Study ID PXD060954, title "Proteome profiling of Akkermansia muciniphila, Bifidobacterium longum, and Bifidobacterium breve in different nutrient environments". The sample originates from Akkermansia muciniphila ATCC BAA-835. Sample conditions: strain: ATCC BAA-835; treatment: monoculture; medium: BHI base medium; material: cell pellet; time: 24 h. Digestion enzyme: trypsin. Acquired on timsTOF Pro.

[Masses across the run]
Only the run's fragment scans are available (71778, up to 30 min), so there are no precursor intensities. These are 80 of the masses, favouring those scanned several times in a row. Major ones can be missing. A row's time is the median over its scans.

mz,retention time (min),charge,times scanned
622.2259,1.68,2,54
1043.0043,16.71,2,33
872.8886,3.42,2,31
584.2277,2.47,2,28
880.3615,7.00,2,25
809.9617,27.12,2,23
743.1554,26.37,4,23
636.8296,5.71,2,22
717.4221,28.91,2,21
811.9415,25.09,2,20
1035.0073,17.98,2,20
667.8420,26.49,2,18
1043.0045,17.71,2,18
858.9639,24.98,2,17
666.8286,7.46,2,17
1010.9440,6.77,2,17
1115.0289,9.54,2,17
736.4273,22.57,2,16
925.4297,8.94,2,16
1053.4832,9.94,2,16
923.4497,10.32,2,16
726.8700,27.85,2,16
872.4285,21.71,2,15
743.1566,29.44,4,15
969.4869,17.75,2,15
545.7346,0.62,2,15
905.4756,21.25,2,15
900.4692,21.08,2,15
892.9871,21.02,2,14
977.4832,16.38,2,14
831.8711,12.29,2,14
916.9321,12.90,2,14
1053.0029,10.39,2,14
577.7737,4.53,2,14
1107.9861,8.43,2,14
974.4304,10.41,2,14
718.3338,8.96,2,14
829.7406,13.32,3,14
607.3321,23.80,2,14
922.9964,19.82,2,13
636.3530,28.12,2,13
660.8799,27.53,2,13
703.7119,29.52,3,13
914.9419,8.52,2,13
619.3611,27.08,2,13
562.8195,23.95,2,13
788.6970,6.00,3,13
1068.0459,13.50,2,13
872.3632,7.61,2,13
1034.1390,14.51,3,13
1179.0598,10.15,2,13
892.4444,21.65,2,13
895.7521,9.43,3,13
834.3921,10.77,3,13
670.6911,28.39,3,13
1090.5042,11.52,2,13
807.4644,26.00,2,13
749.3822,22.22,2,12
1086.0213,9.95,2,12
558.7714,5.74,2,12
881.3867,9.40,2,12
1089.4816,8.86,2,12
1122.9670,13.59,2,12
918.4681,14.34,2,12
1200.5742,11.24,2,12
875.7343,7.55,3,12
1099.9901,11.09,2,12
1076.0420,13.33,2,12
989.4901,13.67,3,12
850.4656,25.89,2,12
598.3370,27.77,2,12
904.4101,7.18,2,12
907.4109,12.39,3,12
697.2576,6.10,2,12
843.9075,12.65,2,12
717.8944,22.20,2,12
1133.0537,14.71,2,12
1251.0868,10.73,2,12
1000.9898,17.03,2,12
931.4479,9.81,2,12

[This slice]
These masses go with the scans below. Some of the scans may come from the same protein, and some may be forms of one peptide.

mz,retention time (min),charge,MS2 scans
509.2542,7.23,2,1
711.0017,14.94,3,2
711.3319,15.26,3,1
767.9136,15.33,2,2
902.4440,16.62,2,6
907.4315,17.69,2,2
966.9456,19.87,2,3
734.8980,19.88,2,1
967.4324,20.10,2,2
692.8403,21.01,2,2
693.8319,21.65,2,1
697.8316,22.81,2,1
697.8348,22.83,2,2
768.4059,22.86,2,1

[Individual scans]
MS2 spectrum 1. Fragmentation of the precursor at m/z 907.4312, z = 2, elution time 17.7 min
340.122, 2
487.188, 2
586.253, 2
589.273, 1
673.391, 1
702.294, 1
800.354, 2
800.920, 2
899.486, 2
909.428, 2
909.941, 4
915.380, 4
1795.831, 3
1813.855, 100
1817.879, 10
Peptide candidates:
1) HDSFVDVDPEGNLELK - good
From: Glutamine synthetase catalytic region (Amuc_1258, B2URJ8)
Fragment annotation:
  340.122 b3
  487.188 b4
  586.253 b5
  673.391 y6
  800.354 b7
  899.486 y8
  915.380 b8
  1813.855 p

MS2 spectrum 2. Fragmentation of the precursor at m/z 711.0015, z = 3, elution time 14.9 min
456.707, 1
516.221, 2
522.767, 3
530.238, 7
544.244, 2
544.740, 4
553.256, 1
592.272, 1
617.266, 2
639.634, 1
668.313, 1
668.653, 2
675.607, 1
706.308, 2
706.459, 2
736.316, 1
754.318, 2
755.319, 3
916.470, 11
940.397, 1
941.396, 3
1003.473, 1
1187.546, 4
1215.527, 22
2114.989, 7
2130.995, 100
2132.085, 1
Peptide candidates:
1) GASHYTHWFQPLNGSTAEK - good
From: Glutamine synthetase catalytic region (Amuc_1258, B2URJ8)
Fragment annotation:
  516.221 b5
  522.767 y10²⁺
  544.244 b9²⁺
  617.266 b6
  668.313 y17³⁺
  668.653 y17³⁺ M+1
  736.316 b7-H2O
  754.318 b7
  916.470 y9
  940.397 b8
  1215.527 b10
  2130.995 p

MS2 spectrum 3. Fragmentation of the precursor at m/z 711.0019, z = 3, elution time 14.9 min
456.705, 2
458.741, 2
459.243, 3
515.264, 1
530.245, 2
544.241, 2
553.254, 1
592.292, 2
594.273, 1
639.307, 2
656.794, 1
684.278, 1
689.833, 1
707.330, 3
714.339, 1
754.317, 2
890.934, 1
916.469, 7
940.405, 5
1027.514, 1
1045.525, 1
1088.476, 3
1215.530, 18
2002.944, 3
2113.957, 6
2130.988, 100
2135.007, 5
Same precursor as scan 2 and at about the same time. Shared peaks include that scan's b7, b8, b9²⁺, b10 and y9.
Peptide candidates:
1) GASHYTHWFQPLNGSTAEK - good
From: Glutamine synthetase catalytic region (Amuc_1258, B2URJ8)
Fragment annotation:
  458.741 y9²⁺
  544.241 b9²⁺
  592.292 y6
  639.307 y16³⁺
  656.794 b11²⁺
  754.317 b7
  916.469 y9
  940.405 b8
  1027.514 y10-NH3
  1215.530 b10
  2002.944 y17
  2130.988 p

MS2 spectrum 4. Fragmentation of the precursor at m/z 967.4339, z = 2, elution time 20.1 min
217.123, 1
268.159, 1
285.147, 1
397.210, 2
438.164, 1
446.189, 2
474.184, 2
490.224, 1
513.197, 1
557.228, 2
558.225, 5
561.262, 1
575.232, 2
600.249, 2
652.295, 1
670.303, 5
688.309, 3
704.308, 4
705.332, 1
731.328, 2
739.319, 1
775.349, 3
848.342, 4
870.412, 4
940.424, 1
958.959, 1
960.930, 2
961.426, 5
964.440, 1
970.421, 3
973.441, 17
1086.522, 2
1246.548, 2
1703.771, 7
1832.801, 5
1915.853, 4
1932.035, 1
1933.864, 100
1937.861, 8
Peptide candidates:
1) TEN(deam)GATLC(cam)IPTAFC(cam)SYK - good
From: Glutamine synthetase catalytic region (Amuc_1258, B2URJ8)
Fragment annotation:
  397.210 y3
  446.189 a5
  474.184 b5
  557.228 y4
  575.232 b6
  670.303 b7-H2O
  688.309 b7
  704.308 y5
  775.349 y6
  848.342 b8
  961.426 b9
  973.441 y8
  1086.522 y9
  1246.548 y10
  1703.771 y15
  1832.801 y16
  1933.864 p

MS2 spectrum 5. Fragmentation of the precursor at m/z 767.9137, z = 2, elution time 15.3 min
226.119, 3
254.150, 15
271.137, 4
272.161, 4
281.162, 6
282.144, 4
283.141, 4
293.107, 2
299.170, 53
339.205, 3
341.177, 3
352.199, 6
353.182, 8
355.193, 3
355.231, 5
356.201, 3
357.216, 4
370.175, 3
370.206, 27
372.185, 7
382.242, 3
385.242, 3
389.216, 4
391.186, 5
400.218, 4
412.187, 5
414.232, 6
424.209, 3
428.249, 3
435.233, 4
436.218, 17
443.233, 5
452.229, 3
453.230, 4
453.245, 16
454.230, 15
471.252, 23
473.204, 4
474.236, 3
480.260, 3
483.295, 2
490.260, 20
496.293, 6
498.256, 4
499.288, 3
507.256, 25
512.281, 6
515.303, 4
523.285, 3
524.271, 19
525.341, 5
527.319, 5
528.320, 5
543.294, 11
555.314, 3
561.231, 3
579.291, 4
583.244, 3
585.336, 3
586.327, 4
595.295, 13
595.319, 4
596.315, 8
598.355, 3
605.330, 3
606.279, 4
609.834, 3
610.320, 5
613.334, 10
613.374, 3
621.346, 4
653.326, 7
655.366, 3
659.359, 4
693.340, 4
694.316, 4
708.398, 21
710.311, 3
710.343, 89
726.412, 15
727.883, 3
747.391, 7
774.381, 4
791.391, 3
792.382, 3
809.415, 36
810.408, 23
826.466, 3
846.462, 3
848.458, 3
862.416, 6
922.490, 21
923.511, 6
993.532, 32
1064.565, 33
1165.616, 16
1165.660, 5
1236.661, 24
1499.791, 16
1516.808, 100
Peptide candidates:
1) QAVATAAIVGYTNAGK - firm
From: GTPase HflX (hflX, B2UPE7)
Fragment annotation:
  254.150 int. VAT-H2O
  272.161 int. VAT
  281.162 b3-H2O
  282.144 b3-NH3
  299.170 b3
  352.199 b4-H2O
  353.182 b4-NH3
  355.231 int. AAIV
  370.206 b4
  372.185 y4-NH3
  389.216 y4
  453.245 b5-H2O
  454.230 b5-NH3
  471.252 b5
  490.260 y5
  524.271 y11-NH3²⁺
  585.336 a7
  595.319 b7-H2O
  596.315 b7-NH3
  609.834 y13-H2O²⁺
  610.320 y13-NH3²⁺
  613.334 b7
  653.326 y6
  659.359 y14-H2O²⁺
  708.398 b8-H2O
  710.343 y7
  726.412 b8
  791.391 y8-H2O
  792.382 y8-NH3
  809.415 y8
  922.490 y9
  993.532 y10
  1064.565 y11
  1165.616 y12
  1236.661 y13

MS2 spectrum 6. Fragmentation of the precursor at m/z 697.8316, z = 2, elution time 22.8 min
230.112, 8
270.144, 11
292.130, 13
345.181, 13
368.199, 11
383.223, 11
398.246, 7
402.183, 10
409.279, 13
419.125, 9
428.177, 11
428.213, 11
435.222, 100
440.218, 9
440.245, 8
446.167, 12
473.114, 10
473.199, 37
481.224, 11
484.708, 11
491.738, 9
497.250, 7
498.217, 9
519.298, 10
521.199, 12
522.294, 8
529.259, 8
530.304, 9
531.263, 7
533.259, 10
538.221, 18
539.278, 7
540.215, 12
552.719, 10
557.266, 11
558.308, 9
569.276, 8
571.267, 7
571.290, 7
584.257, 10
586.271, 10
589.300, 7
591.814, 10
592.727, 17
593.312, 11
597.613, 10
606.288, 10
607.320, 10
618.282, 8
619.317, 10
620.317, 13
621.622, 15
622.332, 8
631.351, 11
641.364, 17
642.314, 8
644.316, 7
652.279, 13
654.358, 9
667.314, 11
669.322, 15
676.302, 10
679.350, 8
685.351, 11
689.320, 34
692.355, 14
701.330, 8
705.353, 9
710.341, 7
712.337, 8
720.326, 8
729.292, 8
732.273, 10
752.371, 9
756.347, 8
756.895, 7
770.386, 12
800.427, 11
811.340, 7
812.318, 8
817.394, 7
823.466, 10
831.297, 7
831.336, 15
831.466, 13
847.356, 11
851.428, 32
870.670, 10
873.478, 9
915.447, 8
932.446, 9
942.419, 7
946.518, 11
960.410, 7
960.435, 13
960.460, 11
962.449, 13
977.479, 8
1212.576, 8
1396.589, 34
Peptide candidates:
1) TENGATLC(cam)IPTAF - tentative
From: Glutamine synthetase catalytic region (Amuc_1258, B2URJ8), if the peptide is right
Fragment annotation:
  435.222 y4
  473.199 b5
  530.304 y5-H2O
  669.322 b7-H2O
  689.320 p-NH3²⁺
  847.356 b8
  932.446 a9
  942.419 b9-H2O
  960.435 b9
  1212.576 b12-NH3

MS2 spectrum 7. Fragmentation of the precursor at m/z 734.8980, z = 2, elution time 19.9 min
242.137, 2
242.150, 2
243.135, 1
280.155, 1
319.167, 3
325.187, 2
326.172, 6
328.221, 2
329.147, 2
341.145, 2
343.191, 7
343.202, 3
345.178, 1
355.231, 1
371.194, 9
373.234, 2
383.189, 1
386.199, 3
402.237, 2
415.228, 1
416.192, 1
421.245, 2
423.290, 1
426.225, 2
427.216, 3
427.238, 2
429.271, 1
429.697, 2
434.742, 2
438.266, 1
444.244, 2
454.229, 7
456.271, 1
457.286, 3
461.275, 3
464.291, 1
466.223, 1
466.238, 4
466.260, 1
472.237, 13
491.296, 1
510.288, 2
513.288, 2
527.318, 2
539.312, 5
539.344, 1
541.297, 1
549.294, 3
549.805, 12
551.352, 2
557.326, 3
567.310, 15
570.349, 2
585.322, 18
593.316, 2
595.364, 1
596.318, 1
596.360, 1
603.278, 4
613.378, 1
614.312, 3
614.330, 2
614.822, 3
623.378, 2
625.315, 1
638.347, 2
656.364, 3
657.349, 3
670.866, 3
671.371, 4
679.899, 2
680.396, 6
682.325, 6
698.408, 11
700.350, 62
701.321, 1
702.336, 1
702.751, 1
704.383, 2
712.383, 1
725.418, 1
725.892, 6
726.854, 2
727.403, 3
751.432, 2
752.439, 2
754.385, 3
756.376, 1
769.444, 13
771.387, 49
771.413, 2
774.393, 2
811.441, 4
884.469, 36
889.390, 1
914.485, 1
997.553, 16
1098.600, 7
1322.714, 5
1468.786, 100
Peptide candidates:
1) GALETLLAPHFSGR - firm
From: GTPase HflX (hflX, B2UPE7)
Fragment annotation:
  242.150 b3
  243.135 int. LE
  319.167 y3
  328.221 int. TLL
  371.194 b4
  386.199 y7²⁺
  444.244 a5
  454.229 b5-H2O
  466.238 y4
  472.237 b5
  541.297 y10-NH3²⁺
  549.805 y10²⁺
  557.326 a6
  567.310 b6-H2O
  585.322 b6
  614.330 y11²⁺
  670.866 y12²⁺
  671.371 y12²⁺ M+1
  680.396 b7-H2O
  698.408 b7
  700.350 y6
  725.892 p-H2O²⁺
  751.432 b8-H2O
  769.444 b8
  771.387 y7
  884.469 y8
  997.553 y9
  1098.600 y10
  1322.714 y12-H2O
  1468.786 p

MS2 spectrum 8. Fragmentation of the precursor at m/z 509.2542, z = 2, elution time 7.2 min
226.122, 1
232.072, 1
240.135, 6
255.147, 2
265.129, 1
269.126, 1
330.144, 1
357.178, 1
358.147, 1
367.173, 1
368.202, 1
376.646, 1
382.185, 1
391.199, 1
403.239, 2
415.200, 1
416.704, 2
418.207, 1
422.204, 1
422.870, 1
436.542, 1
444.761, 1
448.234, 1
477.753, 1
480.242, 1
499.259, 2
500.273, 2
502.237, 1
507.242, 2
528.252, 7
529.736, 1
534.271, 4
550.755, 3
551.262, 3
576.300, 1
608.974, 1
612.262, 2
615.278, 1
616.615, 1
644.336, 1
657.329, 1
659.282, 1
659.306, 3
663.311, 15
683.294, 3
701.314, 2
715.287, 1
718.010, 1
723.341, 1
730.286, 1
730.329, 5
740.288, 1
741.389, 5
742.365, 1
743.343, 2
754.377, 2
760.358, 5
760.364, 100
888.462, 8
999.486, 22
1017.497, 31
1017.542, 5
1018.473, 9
Peptide candidates:
1) EKPEMVER - firm
From: GTPase HflX (hflX, B2UPE7)
Fragment annotation:
  240.135 b2-H2O
  422.204 b7²⁺
  534.271 y4
  615.278 b5
  663.311 y5
  742.365 y6-H2O
  743.343 y6-NH3
  760.364 y6
  888.462 y7
  1017.497 p

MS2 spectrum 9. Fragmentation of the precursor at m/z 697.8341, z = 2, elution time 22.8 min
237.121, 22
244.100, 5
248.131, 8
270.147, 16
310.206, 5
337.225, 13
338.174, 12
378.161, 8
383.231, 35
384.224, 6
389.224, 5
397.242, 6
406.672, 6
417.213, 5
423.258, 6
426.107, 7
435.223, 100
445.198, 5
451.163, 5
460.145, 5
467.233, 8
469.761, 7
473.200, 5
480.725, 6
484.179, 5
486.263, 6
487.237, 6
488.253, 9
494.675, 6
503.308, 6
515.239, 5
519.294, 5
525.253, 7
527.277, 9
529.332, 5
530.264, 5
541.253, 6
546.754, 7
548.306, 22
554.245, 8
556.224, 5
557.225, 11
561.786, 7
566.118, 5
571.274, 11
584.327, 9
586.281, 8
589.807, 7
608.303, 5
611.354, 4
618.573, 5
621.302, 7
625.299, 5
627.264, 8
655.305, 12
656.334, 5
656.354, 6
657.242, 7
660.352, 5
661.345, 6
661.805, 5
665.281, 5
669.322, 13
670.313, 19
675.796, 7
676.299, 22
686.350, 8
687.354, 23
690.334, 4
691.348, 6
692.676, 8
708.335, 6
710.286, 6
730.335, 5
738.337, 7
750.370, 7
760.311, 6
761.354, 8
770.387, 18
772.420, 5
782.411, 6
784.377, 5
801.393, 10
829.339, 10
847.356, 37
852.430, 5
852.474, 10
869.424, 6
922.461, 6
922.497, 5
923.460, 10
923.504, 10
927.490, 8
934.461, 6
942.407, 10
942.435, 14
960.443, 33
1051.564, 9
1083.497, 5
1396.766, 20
Peptide candidates:
1) TENGATLC(cam)IPTAF - firm
From: Glutamine synthetase catalytic region (Amuc_1258, B2URJ8)
Fragment annotation:
  237.121 y2
  338.174 y3
  417.213 y4-H2O
  435.223 y4
  473.200 b5
  488.253 int. TLC(cam)I
  548.306 y5
  557.225 b6-NH3
  669.322 b7-H2O
  670.313 b7-NH3
  690.334 y6-H2O
  708.335 y6
  829.339 b8-H2O
  847.356 b8
  922.461 y8
  942.435 b9-H2O
  960.443 b9

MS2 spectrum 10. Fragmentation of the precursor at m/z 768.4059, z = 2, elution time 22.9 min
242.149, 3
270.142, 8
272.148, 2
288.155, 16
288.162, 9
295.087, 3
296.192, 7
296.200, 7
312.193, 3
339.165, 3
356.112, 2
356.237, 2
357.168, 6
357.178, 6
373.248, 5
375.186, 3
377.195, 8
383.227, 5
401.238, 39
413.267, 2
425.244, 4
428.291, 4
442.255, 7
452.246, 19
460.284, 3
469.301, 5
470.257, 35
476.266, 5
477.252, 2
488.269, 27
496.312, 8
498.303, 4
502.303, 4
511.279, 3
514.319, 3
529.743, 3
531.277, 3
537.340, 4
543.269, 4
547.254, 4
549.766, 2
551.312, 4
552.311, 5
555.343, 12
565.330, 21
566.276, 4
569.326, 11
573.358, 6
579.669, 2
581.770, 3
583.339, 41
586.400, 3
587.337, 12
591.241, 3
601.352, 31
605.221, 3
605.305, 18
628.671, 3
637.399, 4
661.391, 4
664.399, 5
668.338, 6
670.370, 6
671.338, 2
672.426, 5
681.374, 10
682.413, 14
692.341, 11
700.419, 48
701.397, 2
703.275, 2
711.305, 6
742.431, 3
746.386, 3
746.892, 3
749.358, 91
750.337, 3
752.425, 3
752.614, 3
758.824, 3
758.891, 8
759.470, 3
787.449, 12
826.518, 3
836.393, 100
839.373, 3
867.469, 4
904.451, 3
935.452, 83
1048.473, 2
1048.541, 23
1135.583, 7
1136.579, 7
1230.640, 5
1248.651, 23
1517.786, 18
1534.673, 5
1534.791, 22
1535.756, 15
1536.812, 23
Peptide candidates:
1) SSLLSLVSGSEVMAR - firm
From: GTPase HflX (hflX, B2UPE7)
Fragment annotation:
  270.142 b3-H2O
  288.155 b3
  375.186 y7²⁺
  377.195 y3
  383.227 b4-H2O
  401.238 b4
  470.257 b5-H2O
  476.266 y4
  488.269 b5
  573.358 a6
  583.339 b6-H2O
  601.352 b6
  605.305 y5
  672.426 a7
  681.374 y13²⁺
  682.413 b7-H2O
  692.341 y6
  700.419 b7
  749.358 y7
  787.449 b8
  836.393 y8
  935.452 y9
  1048.541 y10
  1135.583 y11
  1136.579 y11 M+1
  1230.640 y12-H2O
  1248.651 y12

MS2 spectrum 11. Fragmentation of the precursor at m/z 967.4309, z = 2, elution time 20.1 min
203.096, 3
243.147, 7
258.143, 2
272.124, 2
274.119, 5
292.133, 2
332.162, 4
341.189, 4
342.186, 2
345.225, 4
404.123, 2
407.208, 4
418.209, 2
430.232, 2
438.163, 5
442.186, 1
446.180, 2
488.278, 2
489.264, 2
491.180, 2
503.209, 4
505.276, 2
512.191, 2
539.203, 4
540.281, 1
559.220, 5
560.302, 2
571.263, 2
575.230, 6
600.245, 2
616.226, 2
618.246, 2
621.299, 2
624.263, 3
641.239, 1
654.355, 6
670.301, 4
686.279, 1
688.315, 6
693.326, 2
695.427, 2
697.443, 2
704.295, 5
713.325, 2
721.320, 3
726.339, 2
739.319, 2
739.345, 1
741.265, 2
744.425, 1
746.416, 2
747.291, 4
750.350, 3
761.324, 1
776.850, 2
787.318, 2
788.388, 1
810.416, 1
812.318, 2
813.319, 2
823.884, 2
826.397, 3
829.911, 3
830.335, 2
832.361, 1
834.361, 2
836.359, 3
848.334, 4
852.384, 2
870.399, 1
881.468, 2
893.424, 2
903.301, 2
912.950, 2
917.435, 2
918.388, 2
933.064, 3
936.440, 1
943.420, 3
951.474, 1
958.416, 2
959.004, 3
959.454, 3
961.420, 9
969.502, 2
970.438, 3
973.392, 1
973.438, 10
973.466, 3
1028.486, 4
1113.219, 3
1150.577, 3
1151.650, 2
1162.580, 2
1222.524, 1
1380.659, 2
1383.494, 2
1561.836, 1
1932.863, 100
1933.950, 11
Peptide candidates:
1) TEN(deam)GATLC(cam)IPTAFC(cam)SYK - speculative
From: Glutamine synthetase catalytic region (Amuc_1258, B2URJ8), if the peptide is right
Fragment annotation:
  575.230 b6
  670.301 b7-H2O
  686.279 y5-H2O
  688.315 b7
  704.295 y5
  830.335 b8-H2O
  848.334 b8
  852.384 y15²⁺
  943.420 b9-H2O
  958.416 p-H2O²⁺
  961.420 b9
  973.438 y8

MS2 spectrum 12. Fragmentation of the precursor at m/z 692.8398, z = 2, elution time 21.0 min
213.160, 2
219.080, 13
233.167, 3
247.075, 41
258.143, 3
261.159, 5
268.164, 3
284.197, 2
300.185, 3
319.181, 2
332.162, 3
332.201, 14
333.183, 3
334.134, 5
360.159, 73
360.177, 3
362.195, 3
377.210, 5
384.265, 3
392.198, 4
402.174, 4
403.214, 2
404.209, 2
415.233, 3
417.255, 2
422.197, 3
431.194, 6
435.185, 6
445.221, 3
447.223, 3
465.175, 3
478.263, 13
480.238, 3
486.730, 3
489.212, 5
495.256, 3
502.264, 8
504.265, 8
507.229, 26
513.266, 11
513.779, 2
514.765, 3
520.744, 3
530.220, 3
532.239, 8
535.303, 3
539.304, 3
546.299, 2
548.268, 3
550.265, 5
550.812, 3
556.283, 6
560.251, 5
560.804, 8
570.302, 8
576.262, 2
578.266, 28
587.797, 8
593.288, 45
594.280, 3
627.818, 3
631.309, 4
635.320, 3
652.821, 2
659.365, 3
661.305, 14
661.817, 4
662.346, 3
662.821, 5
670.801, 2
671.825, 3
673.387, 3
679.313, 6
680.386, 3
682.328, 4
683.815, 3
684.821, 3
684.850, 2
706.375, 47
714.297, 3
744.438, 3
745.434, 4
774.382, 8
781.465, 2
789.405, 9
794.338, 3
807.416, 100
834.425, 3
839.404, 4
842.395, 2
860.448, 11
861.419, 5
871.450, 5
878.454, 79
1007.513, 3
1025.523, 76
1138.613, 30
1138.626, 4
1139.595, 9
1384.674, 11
Peptide candidates:
1) DMLFATLDTTTR - firm
From: GTPase HflX (hflX, B2UPE7)
Fragment annotation:
  219.080 a2
  247.075 b2
  261.159 int. LF
  332.162 a3
  360.159 b3
  377.210 y3
  392.198 int. MLF
  404.209 y7²⁺
  478.263 y4
  489.212 b4-H2O
  504.265 y9-H2O²⁺
  507.229 b4
  513.266 y9²⁺
  550.265 a5
  560.251 b5-H2O
  560.804 y10-H2O²⁺
  576.262 y5-NH3
  578.266 b5
  593.288 y5
  635.320 y11²⁺
  661.305 b6-H2O
  679.313 b6
  706.375 y6
  774.382 b7-H2O
  789.405 y7-H2O
  807.416 y7
  860.448 y8-H2O
  861.419 y8-NH3
  878.454 y8
  1007.513 y9-H2O
  1025.523 y9
  1138.613 y10
  1384.674 p

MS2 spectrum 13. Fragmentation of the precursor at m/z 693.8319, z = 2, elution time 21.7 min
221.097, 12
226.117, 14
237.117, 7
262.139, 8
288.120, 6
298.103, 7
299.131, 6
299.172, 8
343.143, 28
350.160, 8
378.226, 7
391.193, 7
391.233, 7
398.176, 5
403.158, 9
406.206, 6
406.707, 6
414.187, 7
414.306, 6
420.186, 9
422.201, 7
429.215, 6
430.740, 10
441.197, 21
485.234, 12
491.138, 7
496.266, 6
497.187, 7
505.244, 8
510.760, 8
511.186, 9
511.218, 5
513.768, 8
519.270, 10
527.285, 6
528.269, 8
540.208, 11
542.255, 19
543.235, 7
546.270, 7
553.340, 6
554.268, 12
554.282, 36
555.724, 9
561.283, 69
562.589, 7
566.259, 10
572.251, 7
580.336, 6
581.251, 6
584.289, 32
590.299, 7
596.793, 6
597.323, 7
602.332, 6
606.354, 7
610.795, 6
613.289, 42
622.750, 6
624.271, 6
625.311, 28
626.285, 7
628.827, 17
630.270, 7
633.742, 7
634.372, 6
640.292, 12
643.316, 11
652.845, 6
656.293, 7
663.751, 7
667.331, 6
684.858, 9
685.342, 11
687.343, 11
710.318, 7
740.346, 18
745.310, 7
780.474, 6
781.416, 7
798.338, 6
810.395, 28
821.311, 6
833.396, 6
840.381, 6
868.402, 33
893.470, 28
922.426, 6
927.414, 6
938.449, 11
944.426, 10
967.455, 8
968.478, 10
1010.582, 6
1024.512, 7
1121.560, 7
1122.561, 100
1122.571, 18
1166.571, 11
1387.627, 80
Peptide candidates:
1) LDPDIANEVAQAM - fair
From: Glutamine synthetase catalytic region (Amuc_1258, B2URJ8), if the peptide is right
Fragment annotation:
  221.097 y2
  403.158 y4-NH3
  420.186 y4
  441.197 b4
  554.282 b5
  597.323 a6
  625.311 b6
  745.310 y7-NH3
  833.396 y8
  868.402 b8
  967.455 b9
  1166.571 b11

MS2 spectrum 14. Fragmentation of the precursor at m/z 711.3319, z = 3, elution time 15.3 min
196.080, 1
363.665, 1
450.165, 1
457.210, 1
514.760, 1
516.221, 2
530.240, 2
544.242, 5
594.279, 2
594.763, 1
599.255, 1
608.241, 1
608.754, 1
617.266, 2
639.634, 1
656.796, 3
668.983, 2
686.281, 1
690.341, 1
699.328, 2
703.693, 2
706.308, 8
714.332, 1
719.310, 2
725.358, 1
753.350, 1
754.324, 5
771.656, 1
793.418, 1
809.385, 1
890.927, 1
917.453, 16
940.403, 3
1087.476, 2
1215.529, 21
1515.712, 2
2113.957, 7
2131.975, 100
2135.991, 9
Compared with scan 3, the neutral mass is about 0.99 Da heavier. The peaks in common include scan 3's b7, b8, b9²⁺, b10 and b11²⁺. Shifted by that mass, divided by the ion's charge: that scan's y9 to 917.453, y16³⁺ to 639.634.
Peptide candidates:
1) GASHYTHWFQPLN(deam)GSTAEK - fair
From: Glutamine synthetase catalytic region (Amuc_1258, B2URJ8), if the peptide is right
Fragment annotation:
  516.221 b5
  544.242 b9²⁺
  599.255 b6-H2O
  617.266 b6
  639.634 y16³⁺
  656.796 b11²⁺
  754.324 b7
  917.453 y9
  940.403 b8
  1087.476 b9
  1215.529 b10
  1515.712 y13
  2131.975 p

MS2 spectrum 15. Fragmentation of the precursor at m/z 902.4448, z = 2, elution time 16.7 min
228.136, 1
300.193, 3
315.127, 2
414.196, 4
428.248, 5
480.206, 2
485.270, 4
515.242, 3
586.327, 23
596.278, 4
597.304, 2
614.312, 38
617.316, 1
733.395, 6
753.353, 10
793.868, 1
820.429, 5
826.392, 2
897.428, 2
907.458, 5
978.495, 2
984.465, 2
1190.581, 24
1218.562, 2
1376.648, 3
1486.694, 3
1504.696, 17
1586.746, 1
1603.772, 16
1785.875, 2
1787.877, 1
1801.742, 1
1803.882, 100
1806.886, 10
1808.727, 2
Peptide candidates:
1) SLVQGEPDASSFPSGGLR - firm
From: Glutamine synthetase catalytic region (Amuc_1258, B2URJ8)
Fragment annotation:
  300.193 b3
  315.127 int. QGE
  414.196 int. VQGE
  428.248 b4
  485.270 b5
  586.327 y6
  614.312 b6
  733.395 y7
  793.868 y16-NH3²⁺
  820.429 y8
  826.392 b8
  897.428 b9
  907.458 y9
  978.495 y10
  984.465 b10
  1190.581 y12
  1218.562 b12
  1376.648 y14
  1486.694 y15-H2O
  1504.696 y15
  1586.746 y16-NH3
  1603.772 y16
  1803.882 p

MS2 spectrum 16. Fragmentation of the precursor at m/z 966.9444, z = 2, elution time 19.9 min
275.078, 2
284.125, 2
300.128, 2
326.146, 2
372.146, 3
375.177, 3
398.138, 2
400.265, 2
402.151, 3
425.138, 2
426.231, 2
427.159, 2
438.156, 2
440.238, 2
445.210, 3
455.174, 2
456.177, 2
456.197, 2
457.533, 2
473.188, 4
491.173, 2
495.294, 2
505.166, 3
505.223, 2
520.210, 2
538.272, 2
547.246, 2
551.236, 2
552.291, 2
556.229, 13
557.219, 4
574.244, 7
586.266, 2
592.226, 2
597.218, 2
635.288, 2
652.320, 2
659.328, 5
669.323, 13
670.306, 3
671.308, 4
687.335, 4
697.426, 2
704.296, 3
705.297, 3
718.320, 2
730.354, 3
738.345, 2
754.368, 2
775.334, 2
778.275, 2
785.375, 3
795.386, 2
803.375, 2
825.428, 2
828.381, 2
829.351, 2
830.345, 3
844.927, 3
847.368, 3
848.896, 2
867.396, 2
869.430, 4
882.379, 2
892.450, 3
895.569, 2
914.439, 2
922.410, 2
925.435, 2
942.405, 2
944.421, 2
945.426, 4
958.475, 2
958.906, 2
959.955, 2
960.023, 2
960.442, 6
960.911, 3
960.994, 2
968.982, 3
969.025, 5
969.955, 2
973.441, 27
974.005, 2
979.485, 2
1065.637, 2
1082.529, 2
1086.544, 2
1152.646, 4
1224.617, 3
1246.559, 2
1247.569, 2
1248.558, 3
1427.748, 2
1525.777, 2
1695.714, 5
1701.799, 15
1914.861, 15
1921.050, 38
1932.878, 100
Compared with scan 4, the neutral mass is about 0.98 Da lighter. Recurring here: that scan's y5, y6, y8, y9 and y10. Moved by the same mass: that scan's b6 to 574.244, b7 to 687.335, b8 to 847.368, b9 to 960.442.
Peptide candidates:
1) TENGATLC(cam)IPTAFC(cam)SYK - good
From: Glutamine synthetase catalytic region (Amuc_1258, B2URJ8)
Fragment annotation:
  456.177 b5-NH3
  556.229 b6-H2O
  557.219 b6-NH3
  574.244 b6
  669.323 b7-H2O
  670.306 b7-NH3
  671.308 y11-H2O²⁺
  687.335 b7
  704.296 y5
  775.334 y6
  829.351 b8-H2O
  830.345 b8-NH3
  847.368 b8
  960.442 b9
  973.441 y8
  1086.544 y9
  1246.559 y10
  1247.569 y10 M+1
  1932.878 p

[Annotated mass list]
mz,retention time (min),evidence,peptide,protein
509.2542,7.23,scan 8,EKPEMVER,hflX
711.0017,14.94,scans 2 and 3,GASHYTHWFQPLNGSTAEK,Glutamine synthetase catalytic region (B2URJ8)
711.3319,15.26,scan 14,GASHYTHWFQPLN(deam)GSTAEK (uncertain),"Glutamine synthetase catalytic region (B2URJ8), if the peptide is right"
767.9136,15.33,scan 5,QAVATAAIVGYTNAGK,hflX
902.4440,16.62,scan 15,SLVQGEPDASSFPSGGLR,Glutamine synthetase catalytic region (B2URJ8)
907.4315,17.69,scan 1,HDSFVDVDPEGNLELK,Glutamine synthetase catalytic region (B2URJ8)
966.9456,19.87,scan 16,TENGATLC(cam)IPTAFC(cam)SYK,Glutamine synthetase catalytic region (B2URJ8)
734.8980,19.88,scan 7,GALETLLAPHFSGR,hflX
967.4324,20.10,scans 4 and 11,TEN(deam)GATLC(cam)IPTAFC(cam)SYK,Glutamine synthetase catalytic region (B2URJ8)
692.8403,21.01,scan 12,DMLFATLDTTTR,hflX
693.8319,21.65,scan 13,LDPDIANEVAQAM (uncertain),"Glutamine synthetase catalytic region (B2URJ8), if the peptide is right"
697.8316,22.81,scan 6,TENGATLC(cam)IPTAF (uncertain),"Glutamine synthetase catalytic region (B2URJ8), if the peptide is right"
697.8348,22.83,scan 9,TENGATLC(cam)IPTAF,Glutamine synthetase catalytic region (B2URJ8)
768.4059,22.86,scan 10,SSLLSLVSGSEVMAR,hflX

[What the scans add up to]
- Scans 1, 2, 3, 4, 9, 15 and 16: 5 peptides of Glutamine synthetase catalytic region (Amuc_1258, B2URJ8). These scans cover residues 72-106, 111-128 and 150-166 of its 703 residues. Scans 6, 11, 13 and 14 may belong here too.
- Scans 5, 7, 8, 10 and 12: 5 peptides of GTPase HflX (hflX, B2UPE7). These scans cover residues 6-13, 209-251 and 342-355 of its 437 residues.